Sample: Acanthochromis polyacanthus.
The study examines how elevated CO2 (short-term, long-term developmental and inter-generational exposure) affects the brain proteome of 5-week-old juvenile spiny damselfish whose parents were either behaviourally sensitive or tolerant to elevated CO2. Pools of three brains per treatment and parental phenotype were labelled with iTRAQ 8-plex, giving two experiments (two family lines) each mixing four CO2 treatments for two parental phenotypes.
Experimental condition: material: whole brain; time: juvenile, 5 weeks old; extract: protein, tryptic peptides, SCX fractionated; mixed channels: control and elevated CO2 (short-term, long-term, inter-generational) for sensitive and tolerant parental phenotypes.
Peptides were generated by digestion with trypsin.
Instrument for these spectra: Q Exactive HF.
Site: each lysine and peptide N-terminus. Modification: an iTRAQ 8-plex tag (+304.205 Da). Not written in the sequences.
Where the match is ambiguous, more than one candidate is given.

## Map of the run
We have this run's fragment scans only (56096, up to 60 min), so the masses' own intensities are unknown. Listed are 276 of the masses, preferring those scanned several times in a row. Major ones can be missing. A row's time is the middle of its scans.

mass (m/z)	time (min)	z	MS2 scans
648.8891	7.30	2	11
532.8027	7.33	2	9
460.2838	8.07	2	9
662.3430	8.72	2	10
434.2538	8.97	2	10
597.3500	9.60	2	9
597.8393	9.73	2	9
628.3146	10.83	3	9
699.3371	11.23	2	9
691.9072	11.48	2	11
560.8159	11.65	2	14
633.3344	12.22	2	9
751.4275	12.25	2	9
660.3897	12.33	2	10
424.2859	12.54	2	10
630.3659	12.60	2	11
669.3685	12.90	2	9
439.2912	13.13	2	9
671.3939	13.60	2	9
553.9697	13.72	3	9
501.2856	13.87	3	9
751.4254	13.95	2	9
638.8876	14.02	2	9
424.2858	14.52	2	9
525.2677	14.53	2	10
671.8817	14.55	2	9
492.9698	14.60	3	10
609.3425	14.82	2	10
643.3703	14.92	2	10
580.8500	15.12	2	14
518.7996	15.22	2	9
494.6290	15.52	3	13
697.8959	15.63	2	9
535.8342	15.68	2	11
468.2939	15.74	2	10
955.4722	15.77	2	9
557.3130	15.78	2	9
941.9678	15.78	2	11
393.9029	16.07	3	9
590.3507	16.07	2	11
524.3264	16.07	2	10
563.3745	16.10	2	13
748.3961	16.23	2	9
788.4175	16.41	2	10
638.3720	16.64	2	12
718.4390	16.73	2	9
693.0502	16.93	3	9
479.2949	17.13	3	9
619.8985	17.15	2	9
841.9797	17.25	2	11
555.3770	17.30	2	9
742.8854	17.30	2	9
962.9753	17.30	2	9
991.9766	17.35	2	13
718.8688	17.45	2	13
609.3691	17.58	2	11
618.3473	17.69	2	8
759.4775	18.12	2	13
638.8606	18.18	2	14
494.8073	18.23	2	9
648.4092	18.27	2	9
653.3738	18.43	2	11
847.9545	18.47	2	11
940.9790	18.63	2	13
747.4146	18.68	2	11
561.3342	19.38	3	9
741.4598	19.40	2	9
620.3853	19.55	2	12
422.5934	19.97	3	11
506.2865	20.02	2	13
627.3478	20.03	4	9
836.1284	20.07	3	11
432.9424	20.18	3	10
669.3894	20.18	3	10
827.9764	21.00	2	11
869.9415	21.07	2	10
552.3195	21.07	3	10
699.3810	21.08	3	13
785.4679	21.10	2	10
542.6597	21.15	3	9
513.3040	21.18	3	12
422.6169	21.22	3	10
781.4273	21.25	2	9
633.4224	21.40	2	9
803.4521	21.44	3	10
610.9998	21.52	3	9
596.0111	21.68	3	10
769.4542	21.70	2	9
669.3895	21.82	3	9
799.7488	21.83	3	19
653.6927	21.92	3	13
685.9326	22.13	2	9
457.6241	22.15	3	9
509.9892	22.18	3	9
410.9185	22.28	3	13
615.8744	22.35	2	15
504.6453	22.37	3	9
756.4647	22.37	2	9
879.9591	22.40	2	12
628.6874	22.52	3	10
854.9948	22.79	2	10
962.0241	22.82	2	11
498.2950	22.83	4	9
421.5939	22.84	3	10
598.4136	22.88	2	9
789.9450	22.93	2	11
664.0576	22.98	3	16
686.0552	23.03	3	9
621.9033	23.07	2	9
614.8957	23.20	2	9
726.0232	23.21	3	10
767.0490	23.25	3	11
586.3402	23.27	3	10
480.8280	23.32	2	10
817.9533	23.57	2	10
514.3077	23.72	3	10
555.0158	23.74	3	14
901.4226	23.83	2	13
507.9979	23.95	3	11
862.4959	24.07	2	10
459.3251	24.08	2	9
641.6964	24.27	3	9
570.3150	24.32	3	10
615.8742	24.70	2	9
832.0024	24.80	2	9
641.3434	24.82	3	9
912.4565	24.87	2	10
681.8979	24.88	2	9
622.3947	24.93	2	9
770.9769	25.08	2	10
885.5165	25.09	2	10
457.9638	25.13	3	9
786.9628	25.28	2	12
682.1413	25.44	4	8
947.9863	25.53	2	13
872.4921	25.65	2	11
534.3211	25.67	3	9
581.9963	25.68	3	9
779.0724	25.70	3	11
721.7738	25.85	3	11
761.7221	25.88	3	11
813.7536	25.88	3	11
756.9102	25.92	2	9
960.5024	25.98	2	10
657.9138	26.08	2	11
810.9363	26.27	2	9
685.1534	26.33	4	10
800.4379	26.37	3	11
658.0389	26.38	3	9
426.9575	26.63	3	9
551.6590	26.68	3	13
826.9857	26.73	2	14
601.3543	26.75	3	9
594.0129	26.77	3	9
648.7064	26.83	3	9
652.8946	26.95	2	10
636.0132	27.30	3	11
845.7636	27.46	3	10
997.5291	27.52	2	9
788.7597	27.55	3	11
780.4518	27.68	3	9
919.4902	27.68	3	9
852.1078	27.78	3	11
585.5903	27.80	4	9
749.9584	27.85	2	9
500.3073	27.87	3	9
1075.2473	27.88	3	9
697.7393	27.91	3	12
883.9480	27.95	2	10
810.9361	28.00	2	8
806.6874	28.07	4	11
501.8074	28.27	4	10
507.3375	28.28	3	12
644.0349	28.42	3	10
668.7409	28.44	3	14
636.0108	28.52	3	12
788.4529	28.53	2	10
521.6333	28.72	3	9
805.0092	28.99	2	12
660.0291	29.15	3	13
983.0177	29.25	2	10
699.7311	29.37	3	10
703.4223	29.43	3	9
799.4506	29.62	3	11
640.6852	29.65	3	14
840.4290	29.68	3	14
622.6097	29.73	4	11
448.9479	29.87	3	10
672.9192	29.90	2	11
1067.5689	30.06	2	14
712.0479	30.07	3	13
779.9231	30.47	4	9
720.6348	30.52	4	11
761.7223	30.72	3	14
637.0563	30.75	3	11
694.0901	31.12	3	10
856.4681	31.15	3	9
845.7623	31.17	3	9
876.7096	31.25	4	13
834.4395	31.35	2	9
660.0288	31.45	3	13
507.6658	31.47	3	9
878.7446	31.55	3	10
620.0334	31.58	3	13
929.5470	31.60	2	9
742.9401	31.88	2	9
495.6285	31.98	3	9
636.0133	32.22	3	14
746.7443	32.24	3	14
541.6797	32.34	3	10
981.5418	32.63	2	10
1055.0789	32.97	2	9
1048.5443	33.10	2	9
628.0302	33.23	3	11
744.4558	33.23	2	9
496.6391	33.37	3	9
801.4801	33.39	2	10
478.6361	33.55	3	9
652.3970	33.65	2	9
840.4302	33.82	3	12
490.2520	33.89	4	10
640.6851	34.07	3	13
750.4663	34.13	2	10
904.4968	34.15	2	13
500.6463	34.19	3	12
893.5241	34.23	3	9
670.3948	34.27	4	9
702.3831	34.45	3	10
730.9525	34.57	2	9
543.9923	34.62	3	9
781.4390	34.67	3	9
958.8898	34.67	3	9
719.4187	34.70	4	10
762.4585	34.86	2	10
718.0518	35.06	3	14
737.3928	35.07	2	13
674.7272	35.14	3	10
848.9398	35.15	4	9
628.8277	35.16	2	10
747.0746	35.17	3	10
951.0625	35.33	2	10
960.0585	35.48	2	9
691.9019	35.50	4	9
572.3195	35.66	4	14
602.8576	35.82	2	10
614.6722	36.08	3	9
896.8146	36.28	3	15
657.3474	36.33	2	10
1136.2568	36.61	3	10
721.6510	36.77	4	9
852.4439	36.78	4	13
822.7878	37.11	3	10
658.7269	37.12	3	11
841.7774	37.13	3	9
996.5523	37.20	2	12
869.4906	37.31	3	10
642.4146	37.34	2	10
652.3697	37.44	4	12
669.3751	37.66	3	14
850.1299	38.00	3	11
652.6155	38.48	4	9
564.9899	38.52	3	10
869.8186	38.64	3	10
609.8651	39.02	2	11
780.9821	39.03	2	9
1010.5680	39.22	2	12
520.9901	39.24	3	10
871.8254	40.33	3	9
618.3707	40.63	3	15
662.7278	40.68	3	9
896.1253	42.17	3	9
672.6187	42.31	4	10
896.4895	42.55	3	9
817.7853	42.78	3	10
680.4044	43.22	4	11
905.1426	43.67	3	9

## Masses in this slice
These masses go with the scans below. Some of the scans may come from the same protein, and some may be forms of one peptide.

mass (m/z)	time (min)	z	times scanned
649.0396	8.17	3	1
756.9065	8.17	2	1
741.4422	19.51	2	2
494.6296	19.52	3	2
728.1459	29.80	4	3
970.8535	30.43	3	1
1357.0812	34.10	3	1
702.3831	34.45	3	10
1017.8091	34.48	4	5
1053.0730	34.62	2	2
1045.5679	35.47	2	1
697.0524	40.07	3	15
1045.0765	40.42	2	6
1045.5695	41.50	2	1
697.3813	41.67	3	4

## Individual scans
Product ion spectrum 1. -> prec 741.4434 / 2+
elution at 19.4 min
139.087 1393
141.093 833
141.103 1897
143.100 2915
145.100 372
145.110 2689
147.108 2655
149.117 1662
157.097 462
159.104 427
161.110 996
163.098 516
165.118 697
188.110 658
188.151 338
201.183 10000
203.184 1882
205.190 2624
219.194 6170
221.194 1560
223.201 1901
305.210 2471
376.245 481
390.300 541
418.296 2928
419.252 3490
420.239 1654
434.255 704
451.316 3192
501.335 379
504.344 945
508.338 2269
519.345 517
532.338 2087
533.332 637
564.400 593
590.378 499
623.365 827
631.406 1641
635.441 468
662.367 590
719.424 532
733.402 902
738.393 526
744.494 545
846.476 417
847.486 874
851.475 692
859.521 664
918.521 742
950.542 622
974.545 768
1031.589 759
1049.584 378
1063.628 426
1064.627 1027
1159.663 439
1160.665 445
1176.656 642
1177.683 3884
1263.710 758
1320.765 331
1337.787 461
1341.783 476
Best hit: NIVLDDGK
P(correct): 0.99
Alternatives: n/a
From: Cofilin 1 (A0A3Q1EH62)
Assignments: 305.210 -> tag ion, 419.252 -> b1, 451.316 -> y1, 504.344 -> a2, 508.338 -> y2, 532.338 -> b2, 623.365 -> y3, 631.406 -> b3, 738.393 -> y4, 744.494 -> b4, 851.475 -> y5, 859.521 -> b5, 950.542 -> y6, 974.545 -> b6, 1063.628 -> y7
Probable co-eluting peptide: ITAEQALK/2 at m/z 741.46, with 519.345 -> b2, 564.400 -> y2, 590.378 -> b3, 635.441 -> y3, 719.424 -> b4, 847.486 -> b5, 918.521 -> b6, 1064.627 -> y7

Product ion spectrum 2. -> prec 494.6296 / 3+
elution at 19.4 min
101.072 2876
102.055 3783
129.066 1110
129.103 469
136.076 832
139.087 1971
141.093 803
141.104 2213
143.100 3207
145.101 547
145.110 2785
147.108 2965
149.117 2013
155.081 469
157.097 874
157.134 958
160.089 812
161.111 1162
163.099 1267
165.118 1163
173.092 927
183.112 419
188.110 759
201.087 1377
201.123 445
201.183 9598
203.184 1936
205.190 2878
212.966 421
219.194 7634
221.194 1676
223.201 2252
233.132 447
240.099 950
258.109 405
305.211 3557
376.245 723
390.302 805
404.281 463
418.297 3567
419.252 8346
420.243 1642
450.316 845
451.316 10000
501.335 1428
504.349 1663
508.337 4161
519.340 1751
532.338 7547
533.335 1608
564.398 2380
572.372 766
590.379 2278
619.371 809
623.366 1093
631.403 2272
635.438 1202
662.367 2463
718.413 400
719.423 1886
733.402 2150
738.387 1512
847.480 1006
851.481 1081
Same neutral mass as scan 1, in a different charge state and at about the same time. Recurring here: that scan's b1, b2, b3, y1, y2, y3, y4 and y5.
Best hit: NIVLDDGK
P(correct): 0.99
Alternatives: n/a
From: Cofilin 1 (A0A3Q1EH62)
Assignments: 305.211 -> tag ion, 419.252 -> b1, 451.316 -> y1, 504.349 -> a2, 508.337 -> y2, 532.338 -> b2, 623.366 -> y3, 631.403 -> b3, 738.387 -> y4, 851.481 -> y5

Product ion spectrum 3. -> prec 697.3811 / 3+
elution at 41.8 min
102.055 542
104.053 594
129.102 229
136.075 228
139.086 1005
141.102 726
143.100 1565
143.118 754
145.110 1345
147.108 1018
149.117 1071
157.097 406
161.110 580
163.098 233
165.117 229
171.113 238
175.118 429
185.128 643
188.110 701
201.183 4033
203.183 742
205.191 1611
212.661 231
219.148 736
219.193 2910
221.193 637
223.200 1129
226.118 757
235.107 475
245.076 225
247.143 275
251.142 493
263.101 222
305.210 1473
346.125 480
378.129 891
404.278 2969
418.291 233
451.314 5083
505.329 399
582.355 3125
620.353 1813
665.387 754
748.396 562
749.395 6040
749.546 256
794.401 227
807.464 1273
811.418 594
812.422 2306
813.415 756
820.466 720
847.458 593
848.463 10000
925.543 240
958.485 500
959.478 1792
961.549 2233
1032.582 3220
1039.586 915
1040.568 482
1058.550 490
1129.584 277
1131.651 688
Best hit: VTDEVIAVFN[Deamidated]DMK
P(correct): 0.95
Alternatives: n/a
From: Cofilin 1 (A0A3Q1EH62)
Assignments: 102.055 -> immonium E, 104.053 -> immonium M, 143.118 -> int(AV-CO), 171.113 -> int(AV), 185.128 -> int(IA), 219.148 -> int(VF-CO), 235.107 -> int(FN[Deamidated]-CO), 245.076 -> int(DE), 247.143 -> int(VF), 263.101 -> int(FN[Deamidated]), 305.210 -> tag ion, 346.125 -> int(TDE), 378.129 -> int(FN[Deamidated]D), 404.278 -> b1, 451.314 -> y1, 505.329 -> b2, 582.355 -> y2, 620.353 -> b3, 749.395 -> b4, 794.401 -> y4-H2O, 820.466 -> a5, 848.463 -> b5, 959.478 -> y5, 961.549 -> b6, 1032.582 -> b7, 1058.550 -> y6, 1129.584 -> y7, 1131.651 -> b8

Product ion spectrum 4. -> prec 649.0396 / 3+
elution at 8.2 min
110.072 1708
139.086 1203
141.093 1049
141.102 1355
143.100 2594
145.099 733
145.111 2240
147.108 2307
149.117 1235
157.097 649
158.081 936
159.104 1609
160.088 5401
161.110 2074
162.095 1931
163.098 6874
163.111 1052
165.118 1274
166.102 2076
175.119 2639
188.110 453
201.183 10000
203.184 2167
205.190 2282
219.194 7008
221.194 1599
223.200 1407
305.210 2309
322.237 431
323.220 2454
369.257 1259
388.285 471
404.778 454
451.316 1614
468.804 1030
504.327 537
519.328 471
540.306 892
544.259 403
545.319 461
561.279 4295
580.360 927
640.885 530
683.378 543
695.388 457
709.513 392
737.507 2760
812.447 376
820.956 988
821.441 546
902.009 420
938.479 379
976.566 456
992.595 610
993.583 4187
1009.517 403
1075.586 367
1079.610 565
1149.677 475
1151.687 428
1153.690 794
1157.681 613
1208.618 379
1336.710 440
Best hit: KAQANEDEK
P(correct): 0.90
Alternatives: n/a
From: Cofilin 1 (A0A3Q1EH62)
Assignments: 305.210 -> tag ion, 369.257 -> b1(2+), 404.778 -> b2(2+), 451.316 -> y1, 468.804 -> b3(2+), 504.327 -> b4(2+), 580.360 -> y2, 683.378 -> b7(2+), 695.388 -> y3, 709.513 -> a1, 737.507 -> b1, 938.479 -> y5, 1009.517 -> y6, 1208.618 -> y8

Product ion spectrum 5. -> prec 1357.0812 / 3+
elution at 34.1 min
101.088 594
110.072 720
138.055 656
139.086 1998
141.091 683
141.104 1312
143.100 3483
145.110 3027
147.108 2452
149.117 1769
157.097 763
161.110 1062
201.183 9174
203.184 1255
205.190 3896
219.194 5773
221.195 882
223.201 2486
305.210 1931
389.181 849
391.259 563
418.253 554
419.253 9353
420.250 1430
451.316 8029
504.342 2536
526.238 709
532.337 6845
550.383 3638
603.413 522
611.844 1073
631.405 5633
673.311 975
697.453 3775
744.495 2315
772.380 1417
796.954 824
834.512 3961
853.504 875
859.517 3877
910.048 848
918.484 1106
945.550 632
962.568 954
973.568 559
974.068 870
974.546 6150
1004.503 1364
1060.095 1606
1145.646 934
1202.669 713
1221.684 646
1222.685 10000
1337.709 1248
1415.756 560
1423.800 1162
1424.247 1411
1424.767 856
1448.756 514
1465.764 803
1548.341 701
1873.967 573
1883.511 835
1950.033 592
Best hit: NIVLDDGKEILQGDLGNTVQDPYQHFVK isolated at M+1
P(correct): 0.70
Alternatives: NIVLDDGKEILQGDLGN[Deamidated]TVQDPYQHFVK, 0.25
The 1 Da shift has two readings: isotope or deamidation.
From: Cofilin 1 (A0A3Q1EH62)
Assignments (first sequence): 110.072 -> immonium H, 305.210 -> tag ion, 389.181 -> int(PYQ), 391.259 -> a1, 419.253 -> b1, 451.316 -> y1, 504.342 -> a2, 526.238 -> int(PYQH), 532.337 -> b2, 550.383 -> y2, 603.413 -> a3, 611.844 -> y7(2+), 631.405 -> b3, 673.311 -> int(PYQHF), 697.453 -> y3, 744.495 -> b4, 796.954 -> b9(2+), 834.512 -> y4, 853.504 -> b10(2+), 859.517 -> b5, 910.048 -> b11(2+), 945.550 -> y5-NH3, 962.568 -> y5, 974.068 -> b12(2+), 974.546 -> b6, 1060.095 -> b14(2+), 1222.685 -> y7, 1337.709 -> y8, 1448.756 -> y9-NH3, 1465.764 -> y9, 1950.033 -> y14

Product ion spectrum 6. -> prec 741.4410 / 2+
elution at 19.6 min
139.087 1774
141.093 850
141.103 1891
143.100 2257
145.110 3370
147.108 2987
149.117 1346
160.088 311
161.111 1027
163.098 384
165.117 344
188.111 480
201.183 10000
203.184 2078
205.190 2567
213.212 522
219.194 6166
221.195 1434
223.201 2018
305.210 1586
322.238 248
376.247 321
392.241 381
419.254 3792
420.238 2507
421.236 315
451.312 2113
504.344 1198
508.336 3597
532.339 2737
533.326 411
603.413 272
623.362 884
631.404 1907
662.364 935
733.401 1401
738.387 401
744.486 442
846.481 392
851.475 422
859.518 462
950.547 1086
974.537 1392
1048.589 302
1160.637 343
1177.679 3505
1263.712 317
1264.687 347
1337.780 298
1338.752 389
The same neutral mass as scan 2, at another charge and at about the same time. The peaks in common include that scan's b1, b2, b3, y1, y2, y3, y4 and y5.
Best hit: NIVLDDGK
P(correct): 0.99
Alternatives: n/a
From: Cofilin 1 (A0A3Q1EH62)
Assignments: 305.210 -> tag ion, 419.254 -> b1, 451.312 -> y1, 504.344 -> a2, 508.336 -> y2, 532.339 -> b2, 603.413 -> a3, 623.362 -> y3, 631.404 -> b3, 738.387 -> y4, 744.486 -> b4, 851.475 -> y5, 859.518 -> b5, 950.547 -> y6, 974.537 -> b6

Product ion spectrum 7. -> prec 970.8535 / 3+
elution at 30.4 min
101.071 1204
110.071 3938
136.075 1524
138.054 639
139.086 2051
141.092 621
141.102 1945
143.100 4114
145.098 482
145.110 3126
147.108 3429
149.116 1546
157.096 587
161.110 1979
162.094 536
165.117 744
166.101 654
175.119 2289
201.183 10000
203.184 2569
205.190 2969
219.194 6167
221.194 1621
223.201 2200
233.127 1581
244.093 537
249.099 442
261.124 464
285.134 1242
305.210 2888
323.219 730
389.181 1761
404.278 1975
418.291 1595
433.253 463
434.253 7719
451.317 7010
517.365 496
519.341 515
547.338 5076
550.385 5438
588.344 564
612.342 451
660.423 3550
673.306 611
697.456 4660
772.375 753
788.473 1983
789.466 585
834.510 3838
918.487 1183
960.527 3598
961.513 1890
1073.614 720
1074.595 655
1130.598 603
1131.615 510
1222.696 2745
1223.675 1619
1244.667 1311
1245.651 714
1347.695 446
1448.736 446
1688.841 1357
Best hit: EILQGDLGNTVQDPYQ[Deamidated]HFVK
P(correct): 0.35
Alternatives: EILQGDLGN[Deamidated]TVQDPYQHFVK, 0.20; EILQ[Deamidated]GDLGNTVQDPYQHFVK, 0.20; EILQGDLGNTVQDPYQHFVK isolated at M+1, 0.10
From: Cofilin 1 (A0A3Q1EH62)
Assignments (first sequence): 101.071 -> immonium Q, 110.071 -> immonium H, 136.075 -> immonium Y, 233.127 -> int(PY-CO), 244.093 -> int(QD), 261.124 -> int(PY), 285.134 -> int(HF), 305.210 -> tag ion, 434.253 -> b1, 451.317 -> y1, 519.341 -> a2, 547.338 -> b2, 550.385 -> y2, 612.342 -> y7(2+), 660.423 -> b3, 697.456 -> y3, 788.473 -> b4, 834.510 -> y4, 960.527 -> b6, 1073.614 -> b7, 1223.675 -> y7, 1244.667 -> b9, 1448.736 -> y9-H2O

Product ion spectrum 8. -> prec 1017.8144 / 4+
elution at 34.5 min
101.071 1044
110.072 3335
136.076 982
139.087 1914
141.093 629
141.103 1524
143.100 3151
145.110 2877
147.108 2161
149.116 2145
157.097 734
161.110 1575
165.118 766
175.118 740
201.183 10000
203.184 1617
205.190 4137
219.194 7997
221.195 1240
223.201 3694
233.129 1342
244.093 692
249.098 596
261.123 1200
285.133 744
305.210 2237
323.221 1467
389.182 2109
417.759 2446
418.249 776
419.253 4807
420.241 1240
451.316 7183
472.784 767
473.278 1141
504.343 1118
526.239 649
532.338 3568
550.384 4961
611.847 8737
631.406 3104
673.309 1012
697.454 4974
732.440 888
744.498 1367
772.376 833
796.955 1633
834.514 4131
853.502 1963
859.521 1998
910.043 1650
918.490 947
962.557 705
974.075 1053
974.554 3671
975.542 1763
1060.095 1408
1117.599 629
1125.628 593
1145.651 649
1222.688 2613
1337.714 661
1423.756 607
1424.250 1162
Relative to scan 1, this peptide measures about 2586.36 Da heavier. Shared peaks include scan 1's b1, b2, b3, b4, b5, b6 and y1.
Best hit: NIVLDDGKEILQGDLGNTVQDPYQHFVK
P(correct): 0.90
Alternatives: n/a
From: Cofilin 1 (A0A3Q1EH62)
Assignments: 101.071 -> immonium Q, 110.072 -> immonium H, 136.076 -> immonium Y, 233.129 -> int(PY-CO), 244.093 -> int(QD), 261.123 -> int(PY), 285.133 -> int(HF), 305.210 -> tag ion, 389.182 -> int(PYQ), 417.759 -> y4(2+), 419.253 -> b1, 451.316 -> y1, 473.278 -> y5-NH3(2+), 504.343 -> a2, 526.239 -> int(PYQH), 532.338 -> b2, 550.384 -> y2, 611.847 -> y7(2+), 631.406 -> b3, 673.309 -> int(PYQHF), 697.454 -> y3, 732.440 -> b8(2+), 744.498 -> b4, 772.376 -> int(PYQHFV), 796.955 -> b9(2+), 834.514 -> y4, 853.502 -> b10(2+), 859.521 -> b5, 910.043 -> b11(2+), 962.557 -> y5, 974.075 -> b12(2+), 974.554 -> b6, 1060.095 -> b14(2+), 1125.628 -> y6, 1222.688 -> y7, 1337.714 -> y8, 1423.756 -> b21(2+), 1424.250 -> b21(2+) 13C

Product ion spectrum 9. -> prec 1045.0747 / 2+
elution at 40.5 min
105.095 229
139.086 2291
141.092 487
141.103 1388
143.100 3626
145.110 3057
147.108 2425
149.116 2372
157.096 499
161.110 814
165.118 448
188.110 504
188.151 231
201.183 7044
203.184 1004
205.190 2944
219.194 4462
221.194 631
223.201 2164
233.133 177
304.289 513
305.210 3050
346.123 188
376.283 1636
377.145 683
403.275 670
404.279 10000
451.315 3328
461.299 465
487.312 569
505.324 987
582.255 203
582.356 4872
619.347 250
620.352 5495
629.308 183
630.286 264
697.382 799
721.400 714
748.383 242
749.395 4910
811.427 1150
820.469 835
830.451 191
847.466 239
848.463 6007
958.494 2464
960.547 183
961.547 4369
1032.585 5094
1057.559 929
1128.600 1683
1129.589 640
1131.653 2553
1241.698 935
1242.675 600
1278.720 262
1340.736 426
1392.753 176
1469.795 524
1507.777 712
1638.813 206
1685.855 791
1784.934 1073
Against scan 3, this peptide measures about 0.99 Da lighter. Shared peaks include that scan's b3, b4, b5, b6, b7, b8, y1 and y2. Shifted by that mass: that scan's y5 to 958.494, y6 to 1057.559, y7 to 1128.600.
Best hit: VTDEVIAVFNDMK
P(correct): 0.99
Alternatives: n/a
From: Cofilin 1 (A0A3Q1EH62)
Assignments: 305.210 -> tag ion, 346.123 -> int(TDE), 376.283 -> a1, 377.145 -> int(FND), 404.279 -> b1, 451.315 -> y1, 487.312 -> b2-H2O, 505.324 -> b2, 582.356 -> y2, 620.352 -> b3, 697.382 -> y3, 721.400 -> a4, 749.395 -> b4, 811.427 -> y4, 820.469 -> a5, 830.451 -> b5-H2O, 848.463 -> b5, 958.494 -> y5, 961.547 -> b6, 1032.585 -> b7, 1057.559 -> y6, 1128.600 -> y7, 1131.653 -> b8, 1278.720 -> b9, 1340.736 -> y9, 1392.753 -> b10, 1469.795 -> y10, 1507.777 -> b11, 1638.813 -> b12, 1685.855 -> y12

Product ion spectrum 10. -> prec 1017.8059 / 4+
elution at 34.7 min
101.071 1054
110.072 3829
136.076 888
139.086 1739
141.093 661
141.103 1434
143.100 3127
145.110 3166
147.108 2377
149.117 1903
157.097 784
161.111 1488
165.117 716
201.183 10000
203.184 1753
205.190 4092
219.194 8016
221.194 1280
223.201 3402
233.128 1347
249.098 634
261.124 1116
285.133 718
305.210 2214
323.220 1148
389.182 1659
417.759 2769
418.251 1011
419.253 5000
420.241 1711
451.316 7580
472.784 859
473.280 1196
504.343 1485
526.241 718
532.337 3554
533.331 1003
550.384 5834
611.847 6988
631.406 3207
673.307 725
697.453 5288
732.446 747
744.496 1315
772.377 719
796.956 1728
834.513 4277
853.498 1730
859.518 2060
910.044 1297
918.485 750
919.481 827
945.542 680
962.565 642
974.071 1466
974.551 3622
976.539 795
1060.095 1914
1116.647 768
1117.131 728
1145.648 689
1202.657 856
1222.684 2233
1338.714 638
The same precursor as scan 8 and at about the same time. Recurring here: scan 8's y1, y2, y3, y4, y4(2+), y5, y7 and y7(2+).
Best hit: NIVLDDGKEILQGDLGNTVQDPYQHFVK
P(correct): 0.99
Alternatives: n/a
From: Cofilin 1 (A0A3Q1EH62)
Assignments: 101.071 -> immonium Q, 110.072 -> immonium H, 136.076 -> immonium Y, 233.128 -> int(PY-CO), 261.124 -> int(PY), 285.133 -> int(HF), 305.210 -> tag ion, 389.182 -> int(PYQ), 417.759 -> y4(2+), 419.253 -> b1, 451.316 -> y1, 473.280 -> y5-NH3(2+), 504.343 -> a2, 526.241 -> int(PYQH), 532.337 -> b2, 550.384 -> y2, 611.847 -> y7(2+), 631.406 -> b3, 673.307 -> int(PYQHF), 697.453 -> y3, 744.496 -> b4, 772.377 -> int(PYQHFV), 796.956 -> b9(2+), 834.513 -> y4, 853.498 -> b10(2+), 859.518 -> b5, 910.044 -> b11(2+), 945.542 -> y5-NH3, 962.565 -> y5, 974.071 -> b12(2+), 974.551 -> b6, 1060.095 -> b14(2+), 1116.647 -> b15(2+), 1222.684 -> y7

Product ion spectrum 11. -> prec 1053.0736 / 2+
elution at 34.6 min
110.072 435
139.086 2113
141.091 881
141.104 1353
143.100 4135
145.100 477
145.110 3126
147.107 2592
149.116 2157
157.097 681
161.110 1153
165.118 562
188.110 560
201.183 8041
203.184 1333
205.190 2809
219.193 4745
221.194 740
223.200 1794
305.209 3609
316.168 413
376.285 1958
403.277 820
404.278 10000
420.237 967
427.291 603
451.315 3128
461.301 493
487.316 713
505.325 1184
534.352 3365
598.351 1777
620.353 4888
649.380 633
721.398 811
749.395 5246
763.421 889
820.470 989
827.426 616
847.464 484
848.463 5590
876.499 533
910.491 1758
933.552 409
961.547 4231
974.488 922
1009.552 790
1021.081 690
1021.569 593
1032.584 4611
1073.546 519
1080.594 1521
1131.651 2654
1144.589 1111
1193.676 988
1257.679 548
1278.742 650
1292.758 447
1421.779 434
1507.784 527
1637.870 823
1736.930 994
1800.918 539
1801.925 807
Compared with scan 9, this peptide measures about 16.00 Da heavier. Shared peaks include that scan's b3, b4, b5, b6, b7, b8, b11 and y1. Shifted by that mass: scan 9's y2 to 598.351, y4 to 827.426, y5 to 974.488, y6 to 1073.546, y7 to 1144.589.
Best hit: VTDEVIAVFNDM[Oxidation]K
P(correct): 0.99
Alternatives: n/a
From: Cofilin 1 (A0A3Q1EH62)
Assignments: 305.209 -> tag ion, 376.285 -> a1, 404.278 -> b1, 451.315 -> y1, 487.316 -> b2-H2O, 505.325 -> b2, 534.352 -> y2-CH4SO, 598.351 -> y2, 620.353 -> b3, 649.380 -> y3-CH4SO, 721.398 -> a4, 749.395 -> b4, 763.421 -> y4-CH4SO, 820.470 -> a5, 827.426 -> y4, 848.463 -> b5, 910.491 -> y5-CH4SO, 933.552 -> a6, 961.547 -> b6, 974.488 -> y5, 1009.552 -> y6-CH4SO, 1032.584 -> b7, 1073.546 -> y6, 1080.594 -> y7-CH4SO, 1131.651 -> b8, 1144.589 -> y7, 1193.676 -> y8-CH4SO, 1257.679 -> y8, 1421.779 -> y10-CH4SO, 1507.784 -> b11, 1637.870 -> y12-CH4SO

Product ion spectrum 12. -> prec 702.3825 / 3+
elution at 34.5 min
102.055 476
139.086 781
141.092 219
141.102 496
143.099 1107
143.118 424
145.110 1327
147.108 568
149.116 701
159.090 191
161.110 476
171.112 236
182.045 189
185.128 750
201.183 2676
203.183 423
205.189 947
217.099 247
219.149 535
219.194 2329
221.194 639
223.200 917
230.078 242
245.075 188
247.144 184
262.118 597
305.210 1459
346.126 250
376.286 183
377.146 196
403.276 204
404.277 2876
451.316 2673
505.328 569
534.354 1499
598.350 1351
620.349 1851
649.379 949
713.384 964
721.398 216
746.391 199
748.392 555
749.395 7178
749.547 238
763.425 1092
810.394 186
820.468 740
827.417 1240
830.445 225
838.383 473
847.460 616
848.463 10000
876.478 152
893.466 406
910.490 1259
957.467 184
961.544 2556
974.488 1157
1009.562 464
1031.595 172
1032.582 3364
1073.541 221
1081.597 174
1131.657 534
Same neutral mass as scan 11, at another charge and at about the same time. Recurring here: that scan's b6, b7, b8, y1, y2, y4, y5 and y6.
Best hit: VTDEVIAVFNDM[Oxidation]K
P(correct): 0.99
Alternatives: n/a
From: Cofilin 1 (A0A3Q1EH62)
Assignments: 102.055 -> immonium E, 143.118 -> int(AV-CO), 171.112 -> int(AV), 185.128 -> int(IA), 219.149 -> int(VF-CO), 230.078 -> int(ND), 245.075 -> int(DE), 247.144 -> int(VF), 262.118 -> int(FN), 305.210 -> tag ion, 376.286 -> a1, 377.146 -> int(FND), 404.277 -> b1, 451.316 -> y1, 505.328 -> b2, 534.354 -> y2-CH4SO, 598.350 -> y2, 620.349 -> b3, 649.379 -> y3-CH4SO, 713.384 -> y3, 721.398 -> a4, 749.395 -> b4, 763.425 -> y4-CH4SO, 810.394 -> y4-NH3, 820.468 -> a5, 827.417 -> y4, 830.445 -> b5-H2O, 848.463 -> b5, 910.490 -> y5-CH4SO, 957.467 -> y5-NH3, 961.544 -> b6, 974.488 -> y5, 1009.562 -> y6-CH4SO, 1032.582 -> b7, 1073.541 -> y6, 1131.657 -> b8

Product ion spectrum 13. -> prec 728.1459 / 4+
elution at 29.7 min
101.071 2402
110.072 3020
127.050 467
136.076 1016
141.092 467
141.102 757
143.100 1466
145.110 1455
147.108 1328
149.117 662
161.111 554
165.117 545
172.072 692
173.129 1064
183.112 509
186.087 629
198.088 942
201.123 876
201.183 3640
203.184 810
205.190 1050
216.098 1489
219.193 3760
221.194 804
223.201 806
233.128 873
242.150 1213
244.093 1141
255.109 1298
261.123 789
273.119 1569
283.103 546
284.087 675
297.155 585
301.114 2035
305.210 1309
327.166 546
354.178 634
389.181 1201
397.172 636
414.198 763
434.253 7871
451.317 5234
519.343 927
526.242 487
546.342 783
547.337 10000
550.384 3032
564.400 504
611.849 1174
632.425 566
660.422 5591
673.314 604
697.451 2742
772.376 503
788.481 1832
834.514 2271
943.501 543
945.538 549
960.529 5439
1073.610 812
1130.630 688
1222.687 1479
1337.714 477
Relative to scan 10, the neutral mass is about 1158.64 Da lighter. Recurring here: that scan's y1, y2, y3, y4, y7 and y7(2+).
Best hit: EILQGDLGNTVQDPYQHFVK
P(correct): 0.99
Alternatives: n/a
From: Cofilin 1 (A0A3Q1EH62)
Assignments: 101.071 -> immonium Q, 110.072 -> immonium H, 136.076 -> immonium Y, 172.072 -> int(GN), 173.129 -> int(TV-CO), 183.112 -> int(TV-H2O), 186.087 -> int(QG), 198.088 -> int(NT-H2O), 201.123 -> int(TV), 216.098 -> int(NT), 233.128 -> int(PY-CO), 242.150 -> int(LQ), 244.093 -> int(QD), 255.109 -> int(GNT-H2O), 261.123 -> int(PY), 273.119 -> int(GNT), 301.114 -> int(QGD), 305.210 -> tag ion, 389.181 -> int(PYQ), 414.198 -> int(LQGD), 434.253 -> b1, 451.317 -> y1, 519.343 -> a2, 526.242 -> int(PYQH), 547.337 -> b2, 550.384 -> y2, 611.849 -> y7(2+), 632.425 -> a3, 660.422 -> b3, 697.451 -> y3, 772.376 -> int(PYQHFV), 788.481 -> b4, 834.514 -> y4, 943.501 -> b6-NH3, 945.538 -> y5-NH3, 960.529 -> b6, 1073.610 -> b7, 1130.630 -> b8, 1222.687 -> y7, 1337.714 -> y8

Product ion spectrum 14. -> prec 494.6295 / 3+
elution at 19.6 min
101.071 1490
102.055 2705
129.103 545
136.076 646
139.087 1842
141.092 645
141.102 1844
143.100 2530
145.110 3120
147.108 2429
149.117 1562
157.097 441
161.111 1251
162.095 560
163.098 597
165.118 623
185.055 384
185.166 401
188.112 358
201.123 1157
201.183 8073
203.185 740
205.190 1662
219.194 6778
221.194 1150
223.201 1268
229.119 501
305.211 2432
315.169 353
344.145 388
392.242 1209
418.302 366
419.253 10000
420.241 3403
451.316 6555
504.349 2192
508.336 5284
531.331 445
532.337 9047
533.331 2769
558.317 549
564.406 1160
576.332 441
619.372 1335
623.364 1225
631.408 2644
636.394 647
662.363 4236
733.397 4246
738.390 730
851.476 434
Same precursor as scan 2 and at about the same time. Shared peaks include scan 2's b1, b2, b3, y1, y2, y3, y4 and y5.
Best hit: NIVLDDGK
P(correct): 0.99
Alternatives: n/a
From: Cofilin 1 (A0A3Q1EH62)
Assignments: 305.211 -> tag ion, 344.145 -> int(LDD), 419.253 -> b1, 451.316 -> y1, 504.349 -> a2, 508.336 -> y2, 532.337 -> b2, 623.364 -> y3, 631.408 -> b3, 738.390 -> y4, 851.476 -> y5

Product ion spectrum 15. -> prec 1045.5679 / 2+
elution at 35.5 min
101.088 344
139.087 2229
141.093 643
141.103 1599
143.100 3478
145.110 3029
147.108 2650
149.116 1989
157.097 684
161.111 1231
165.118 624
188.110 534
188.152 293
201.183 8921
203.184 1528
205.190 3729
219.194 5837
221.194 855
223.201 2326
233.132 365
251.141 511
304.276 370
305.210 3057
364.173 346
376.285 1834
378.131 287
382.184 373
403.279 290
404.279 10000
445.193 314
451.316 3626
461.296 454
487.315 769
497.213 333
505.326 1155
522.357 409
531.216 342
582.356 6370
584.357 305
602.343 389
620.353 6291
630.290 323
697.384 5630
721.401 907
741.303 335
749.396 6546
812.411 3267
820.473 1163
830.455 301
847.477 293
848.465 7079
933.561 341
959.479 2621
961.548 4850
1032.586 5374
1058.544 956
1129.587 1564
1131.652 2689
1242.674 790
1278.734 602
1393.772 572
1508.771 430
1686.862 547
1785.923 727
Same neutral mass as scan 3, in a different charge state, but 6 min earlier. Shared peaks include that scan's b6, b7, b8, y1, y2, y5, y6 and y7.
Best hit: VTDEVIAVFN[Deamidated]DMK
P(correct): 0.99
Alternatives: n/a
From: Cofilin 1 (A0A3Q1EH62)
Assignments: 305.210 -> tag ion, 376.285 -> a1, 378.131 -> int(FN[Deamidated]D), 404.279 -> b1, 445.193 -> int(TDEV), 451.316 -> y1, 487.315 -> b2-H2O, 505.326 -> b2, 582.356 -> y2, 602.343 -> b3-H2O, 620.353 -> b3, 697.384 -> y3, 721.401 -> a4, 749.396 -> b4, 812.411 -> y4, 820.473 -> a5, 830.455 -> b5-H2O, 848.465 -> b5, 959.479 -> y5, 961.548 -> b6, 1032.586 -> b7, 1058.544 -> y6, 1129.587 -> y7, 1131.652 -> b8, 1242.674 -> y8, 1278.734 -> b9, 1508.771 -> b11, 1686.862 -> y12

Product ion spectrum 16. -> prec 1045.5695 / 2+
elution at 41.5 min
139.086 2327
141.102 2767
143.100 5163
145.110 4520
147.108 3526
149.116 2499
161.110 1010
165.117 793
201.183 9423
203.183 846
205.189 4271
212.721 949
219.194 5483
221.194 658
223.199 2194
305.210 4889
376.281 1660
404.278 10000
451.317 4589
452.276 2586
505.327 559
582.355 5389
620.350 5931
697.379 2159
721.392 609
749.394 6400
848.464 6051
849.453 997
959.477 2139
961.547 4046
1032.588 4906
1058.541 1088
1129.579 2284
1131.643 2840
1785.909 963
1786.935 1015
Same neutral mass as scan 3, in a different charge state and at about the same time. The peaks in common include that scan's b6, b7, b8, y1, y2, y5, y6 and y7.
Best hit: VTDEVIAVFN[Deamidated]DMK
P(correct): 0.95
Alternatives: n/a
From: Cofilin 1 (A0A3Q1EH62)
Assignments: 305.210 -> tag ion, 376.281 -> a1, 404.278 -> b1, 451.317 -> y1, 505.327 -> b2, 582.355 -> y2, 620.350 -> b3, 697.379 -> y3, 749.394 -> b4, 848.464 -> b5, 959.477 -> y5, 961.547 -> b6, 1032.588 -> b7, 1058.541 -> y6, 1129.579 -> y7, 1131.643 -> b8

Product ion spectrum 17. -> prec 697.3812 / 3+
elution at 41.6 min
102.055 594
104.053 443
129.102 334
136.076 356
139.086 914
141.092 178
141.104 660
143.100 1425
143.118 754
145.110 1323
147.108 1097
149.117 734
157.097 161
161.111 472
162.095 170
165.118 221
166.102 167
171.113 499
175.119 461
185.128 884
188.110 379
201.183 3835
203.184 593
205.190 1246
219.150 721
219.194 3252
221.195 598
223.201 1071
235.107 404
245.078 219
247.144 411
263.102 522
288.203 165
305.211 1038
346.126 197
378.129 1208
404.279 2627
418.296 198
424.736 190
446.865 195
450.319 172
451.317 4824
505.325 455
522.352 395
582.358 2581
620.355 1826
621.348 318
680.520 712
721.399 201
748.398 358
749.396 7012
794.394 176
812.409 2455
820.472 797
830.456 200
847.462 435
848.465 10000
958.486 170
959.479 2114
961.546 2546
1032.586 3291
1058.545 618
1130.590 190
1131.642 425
The same precursor as scan 3 and at about the same time. Recurring here: that scan's b5, b6, b7, b8, y1, y2, y5 and y6.
Best hit: VTDEVIAVFN[Deamidated]DMK
P(correct): 0.98
Alternatives: n/a
From: Cofilin 1 (A0A3Q1EH62)
Assignments: 102.055 -> immonium E, 104.053 -> immonium M, 143.118 -> int(AV-CO), 171.113 -> int(AV), 185.128 -> int(IA), 219.150 -> int(VF-CO), 235.107 -> int(FN[Deamidated]-CO), 245.078 -> int(DE), 247.144 -> int(VF), 263.102 -> int(FN[Deamidated]), 305.211 -> tag ion, 346.126 -> int(TDE), 378.129 -> int(FN[Deamidated]D), 404.279 -> b1, 451.317 -> y1, 505.325 -> b2, 582.358 -> y2, 620.355 -> b3, 721.399 -> a4, 749.396 -> b4, 794.394 -> y4-H2O, 812.409 -> y4, 820.472 -> a5, 830.456 -> b5-H2O, 848.465 -> b5, 959.479 -> y5, 961.546 -> b6, 1032.586 -> b7, 1058.545 -> y6, 1131.642 -> b8

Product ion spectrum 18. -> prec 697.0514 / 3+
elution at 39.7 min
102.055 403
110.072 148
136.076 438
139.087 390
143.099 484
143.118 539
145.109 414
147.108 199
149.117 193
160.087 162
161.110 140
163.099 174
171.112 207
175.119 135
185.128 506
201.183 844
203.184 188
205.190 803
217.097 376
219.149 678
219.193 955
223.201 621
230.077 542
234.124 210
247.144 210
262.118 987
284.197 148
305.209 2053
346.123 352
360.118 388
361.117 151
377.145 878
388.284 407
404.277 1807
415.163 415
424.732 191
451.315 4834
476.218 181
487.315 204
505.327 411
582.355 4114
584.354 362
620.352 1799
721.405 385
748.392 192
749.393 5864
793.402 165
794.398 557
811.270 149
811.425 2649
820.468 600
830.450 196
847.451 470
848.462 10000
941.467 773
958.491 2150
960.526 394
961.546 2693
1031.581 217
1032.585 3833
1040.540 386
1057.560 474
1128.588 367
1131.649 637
Same neutral mass as scan 9, at another charge. Recurring here: that scan's b7, b8, y1, y2, y4, y5, y6 and y7.
Best hit: VTDEVIAVFNDMK
P(correct): 0.99
Alternatives: n/a
From: Cofilin 1 (A0A3Q1EH62)
Assignments: 102.055 -> immonium E, 143.118 -> int(AV-CO), 171.112 -> int(AV), 185.128 -> int(IA), 219.149 -> int(VF-CO), 230.077 -> int(ND), 234.124 -> int(FN-CO), 247.144 -> int(VF), 262.118 -> int(FN), 284.197 -> int(VIA), 305.209 -> tag ion, 346.123 -> int(TDE), 361.117 -> int(NDM), 377.145 -> int(FND), 404.277 -> b1, 451.315 -> y1, 487.315 -> b2-H2O, 505.327 -> b2, 582.355 -> y2, 620.352 -> b3, 749.393 -> b4, 794.398 -> y4-NH3, 811.425 -> y4, 820.468 -> a5, 830.450 -> b5-H2O, 848.462 -> b5, 941.467 -> y5-NH3, 958.491 -> y5, 961.546 -> b6, 1032.585 -> b7, 1040.540 -> y6-NH3, 1057.560 -> y6, 1128.588 -> y7, 1131.649 -> b8

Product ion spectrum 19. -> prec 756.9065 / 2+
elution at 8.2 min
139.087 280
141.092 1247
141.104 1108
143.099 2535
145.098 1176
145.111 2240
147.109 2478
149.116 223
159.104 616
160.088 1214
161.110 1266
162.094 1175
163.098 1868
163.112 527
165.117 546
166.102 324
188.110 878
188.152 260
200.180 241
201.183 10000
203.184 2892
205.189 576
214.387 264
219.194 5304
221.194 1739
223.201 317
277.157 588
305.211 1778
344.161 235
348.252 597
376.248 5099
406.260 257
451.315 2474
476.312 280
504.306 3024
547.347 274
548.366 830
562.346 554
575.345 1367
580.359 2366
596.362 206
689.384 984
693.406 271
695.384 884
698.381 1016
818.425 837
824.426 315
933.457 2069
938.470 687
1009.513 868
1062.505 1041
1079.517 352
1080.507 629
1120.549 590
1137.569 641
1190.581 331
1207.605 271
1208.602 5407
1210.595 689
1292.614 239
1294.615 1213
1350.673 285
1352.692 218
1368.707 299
Relative to scan 4, this peptide measures about 432.30 Da lighter. Recurring here: that scan's y1, y2, y3, y5 and y6.
Best hit: AQANEDEK
P(correct): 0.99
Alternatives: n/a
From: Cofilin 1 (A0A3Q1EH62)
Assignments: 305.211 -> tag ion, 348.252 -> a1, 376.248 -> b1, 451.315 -> y1, 476.312 -> a2, 504.306 -> b2, 547.347 -> a3, 562.346 -> y2-H2O, 575.345 -> b3, 580.359 -> y2, 689.384 -> b4, 695.384 -> y3, 818.425 -> b5, 824.426 -> y4, 933.457 -> b6, 938.470 -> y5, 1009.513 -> y6, 1062.505 -> b7, 1120.549 -> y7-NH3, 1137.569 -> y7

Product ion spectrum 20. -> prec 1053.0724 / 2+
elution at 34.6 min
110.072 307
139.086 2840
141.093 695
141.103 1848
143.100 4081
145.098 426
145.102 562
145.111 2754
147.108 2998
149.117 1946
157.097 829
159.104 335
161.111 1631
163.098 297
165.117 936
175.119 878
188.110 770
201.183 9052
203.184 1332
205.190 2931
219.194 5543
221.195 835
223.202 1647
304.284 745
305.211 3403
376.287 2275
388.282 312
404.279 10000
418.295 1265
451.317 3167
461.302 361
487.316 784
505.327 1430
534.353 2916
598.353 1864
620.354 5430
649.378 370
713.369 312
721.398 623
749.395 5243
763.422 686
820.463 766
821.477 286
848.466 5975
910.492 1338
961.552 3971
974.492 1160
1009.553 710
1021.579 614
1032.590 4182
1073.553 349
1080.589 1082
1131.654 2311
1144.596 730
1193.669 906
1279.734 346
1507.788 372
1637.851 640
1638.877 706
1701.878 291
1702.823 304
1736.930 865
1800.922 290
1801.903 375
The same precursor as scan 11 and at about the same time. Shared peaks include scan 11's b7, b8, b11, y1, y2, y5, y6 and y7.
Best hit: VTDEVIAVFNDM[Oxidation]K
P(correct): 0.99
Alternatives: n/a
From: Cofilin 1 (A0A3Q1EH62)
Assignments: 305.211 -> tag ion, 376.287 -> a1, 404.279 -> b1, 451.317 -> y1, 487.316 -> b2-H2O, 505.327 -> b2, 534.353 -> y2-CH4SO, 598.353 -> y2, 620.354 -> b3, 649.378 -> y3-CH4SO, 721.398 -> a4, 749.395 -> b4, 763.422 -> y4-CH4SO, 848.466 -> b5, 910.492 -> y5-CH4SO, 961.552 -> b6, 974.492 -> y5, 1009.553 -> y6-CH4SO, 1032.590 -> b7, 1073.553 -> y6, 1080.589 -> y7-CH4SO, 1131.654 -> b8, 1144.596 -> y7, 1507.788 -> b11, 1701.878 -> y12

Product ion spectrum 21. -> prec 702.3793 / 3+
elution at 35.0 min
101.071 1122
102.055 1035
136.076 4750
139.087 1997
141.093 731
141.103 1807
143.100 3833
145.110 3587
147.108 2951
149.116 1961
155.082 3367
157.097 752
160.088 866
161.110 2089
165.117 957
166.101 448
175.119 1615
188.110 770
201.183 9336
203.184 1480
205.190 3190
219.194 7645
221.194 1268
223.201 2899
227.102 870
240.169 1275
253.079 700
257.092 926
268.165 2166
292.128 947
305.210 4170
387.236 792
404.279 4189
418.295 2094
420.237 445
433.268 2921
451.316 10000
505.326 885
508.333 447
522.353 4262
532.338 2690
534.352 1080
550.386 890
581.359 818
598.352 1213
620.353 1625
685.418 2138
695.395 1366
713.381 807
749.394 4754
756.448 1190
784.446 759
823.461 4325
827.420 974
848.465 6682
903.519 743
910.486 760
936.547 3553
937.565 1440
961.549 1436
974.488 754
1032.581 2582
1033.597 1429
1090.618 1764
The same precursor as scan 12 and at about the same time. Recurring here: scan 12's b5, b6, b7, y1, y2, y3, y4 and y5.
Best hit: VTDEVIAVFNDM[Oxidation]K
P(correct): 0.90
Alternatives: n/a
From: Cofilin 1 (A0A3Q1EH62)
Assignments: 102.055 -> immonium E, 305.210 -> tag ion, 404.279 -> b1, 451.316 -> y1, 505.326 -> b2, 534.352 -> y2-CH4SO, 598.352 -> y2, 620.353 -> b3, 713.381 -> y3, 749.394 -> b4, 827.420 -> y4, 848.465 -> b5, 910.486 -> y5-CH4SO, 961.549 -> b6, 974.488 -> y5, 1032.581 -> b7

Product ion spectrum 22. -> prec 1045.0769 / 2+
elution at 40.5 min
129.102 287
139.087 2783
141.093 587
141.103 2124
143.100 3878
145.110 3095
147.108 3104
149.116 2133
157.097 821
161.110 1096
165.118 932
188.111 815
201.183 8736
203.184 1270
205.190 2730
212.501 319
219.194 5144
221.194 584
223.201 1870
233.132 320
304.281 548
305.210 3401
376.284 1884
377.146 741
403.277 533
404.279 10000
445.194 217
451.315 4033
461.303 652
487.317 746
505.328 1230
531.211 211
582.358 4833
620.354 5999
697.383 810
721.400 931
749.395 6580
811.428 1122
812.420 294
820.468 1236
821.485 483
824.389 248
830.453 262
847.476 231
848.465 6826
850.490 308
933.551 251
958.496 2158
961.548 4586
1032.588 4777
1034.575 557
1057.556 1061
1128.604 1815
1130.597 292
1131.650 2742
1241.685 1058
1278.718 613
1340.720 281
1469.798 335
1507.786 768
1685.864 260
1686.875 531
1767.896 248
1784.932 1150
Same precursor as scan 9 and at about the same time. Shared peaks include that scan's y2, y3, y4, y5, y6, y7, y10 and y12.
Best hit: VTDEVIAVFNDMK
P(correct): 0.99
Alternatives: n/a
From: Cofilin 1 (A0A3Q1EH62)
Assignments: 305.210 -> tag ion, 376.284 -> a1, 377.146 -> int(FND), 404.279 -> b1, 445.194 -> int(TDEV), 451.315 -> y1, 487.317 -> b2-H2O, 505.328 -> b2, 582.358 -> y2, 620.354 -> b3, 697.383 -> y3, 721.400 -> a4, 749.395 -> b4, 811.428 -> y4, 820.468 -> a5, 830.453 -> b5-H2O, 848.465 -> b5, 933.551 -> a6, 958.496 -> y5, 961.548 -> b6, 1032.588 -> b7, 1057.556 -> y6, 1128.604 -> y7, 1131.650 -> b8, 1241.685 -> y8, 1278.718 -> b9, 1469.798 -> y10, 1507.786 -> b11, 1685.864 -> y12

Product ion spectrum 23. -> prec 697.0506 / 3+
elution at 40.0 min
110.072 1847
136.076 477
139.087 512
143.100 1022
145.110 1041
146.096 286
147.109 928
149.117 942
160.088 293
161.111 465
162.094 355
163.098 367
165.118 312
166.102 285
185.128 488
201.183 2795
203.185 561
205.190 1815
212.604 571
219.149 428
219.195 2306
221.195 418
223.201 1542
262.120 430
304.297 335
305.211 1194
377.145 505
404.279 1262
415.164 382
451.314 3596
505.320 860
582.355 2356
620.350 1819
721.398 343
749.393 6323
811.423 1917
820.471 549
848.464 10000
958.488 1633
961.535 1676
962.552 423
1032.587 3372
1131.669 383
The same precursor as scan 18 and at about the same time. Shared peaks include scan 18's b5, b6, b7, b8, y1, y2, y4 and y5.
Best hit: VTDEVIAVFNDMK
P(correct): 0.99
Alternatives: n/a
From: Cofilin 1 (A0A3Q1EH62)
Assignments: 185.128 -> int(IA), 305.211 -> tag ion, 377.145 -> int(FND), 404.279 -> b1, 451.314 -> y1, 505.320 -> b2, 582.355 -> y2, 620.350 -> b3, 721.398 -> a4, 749.393 -> b4, 811.423 -> y4, 820.471 -> a5, 848.464 -> b5, 958.488 -> y5, 961.535 -> b6, 1032.587 -> b7, 1131.669 -> b8

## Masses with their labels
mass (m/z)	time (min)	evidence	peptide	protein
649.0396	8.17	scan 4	KAQANEDEK	Cofilin 1 (A0A3Q1EH62)
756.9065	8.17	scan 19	AQANEDEK	Cofilin 1 (A0A3Q1EH62)
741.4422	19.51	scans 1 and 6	NIVLDDGK	Cofilin 1 (A0A3Q1EH62)
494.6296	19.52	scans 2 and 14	NIVLDDGK	Cofilin 1 (A0A3Q1EH62)
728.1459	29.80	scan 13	EILQGDLGNTVQDPYQHFVK	Cofilin 1 (A0A3Q1EH62)
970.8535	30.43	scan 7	EILQGDLGNTVQDPYQ[Deamidated]HFVK (modification uncertain)	Cofilin 1 (A0A3Q1EH62)
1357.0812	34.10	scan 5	NIVLDDGKEILQGDLGNTVQDPYQHFVK isolated at M+1 (uncertain)	Cofilin 1 (A0A3Q1EH62)
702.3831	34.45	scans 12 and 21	VTDEVIAVFNDM[Oxidation]K	Cofilin 1 (A0A3Q1EH62)
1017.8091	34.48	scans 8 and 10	NIVLDDGKEILQGDLGNTVQDPYQHFVK	Cofilin 1 (A0A3Q1EH62)
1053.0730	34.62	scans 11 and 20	VTDEVIAVFNDM[Oxidation]K	Cofilin 1 (A0A3Q1EH62)
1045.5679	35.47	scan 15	VTDEVIAVFN[Deamidated]DMK	Cofilin 1 (A0A3Q1EH62)
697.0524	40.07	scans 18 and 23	VTDEVIAVFNDMK	Cofilin 1 (A0A3Q1EH62)
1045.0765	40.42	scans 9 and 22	VTDEVIAVFNDMK	Cofilin 1 (A0A3Q1EH62)
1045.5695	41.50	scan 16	VTDEVIAVFN[Deamidated]DMK	Cofilin 1 (A0A3Q1EH62)
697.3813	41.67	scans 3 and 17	VTDEVIAVFN[Deamidated]DMK	Cofilin 1 (A0A3Q1EH62)

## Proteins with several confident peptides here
- Scans 1, 2, 3, 4, 5, 6, 7, 8, 9, 10, 11, 12, 13, 14, 15, 16, 17, 18, 19, 20, 21, 22 and 23: 6 peptides of Cofilin 1 (A0A3Q1EH62). These scans cover residues 12-24, 27-35 and 52-79 of its 172 residues.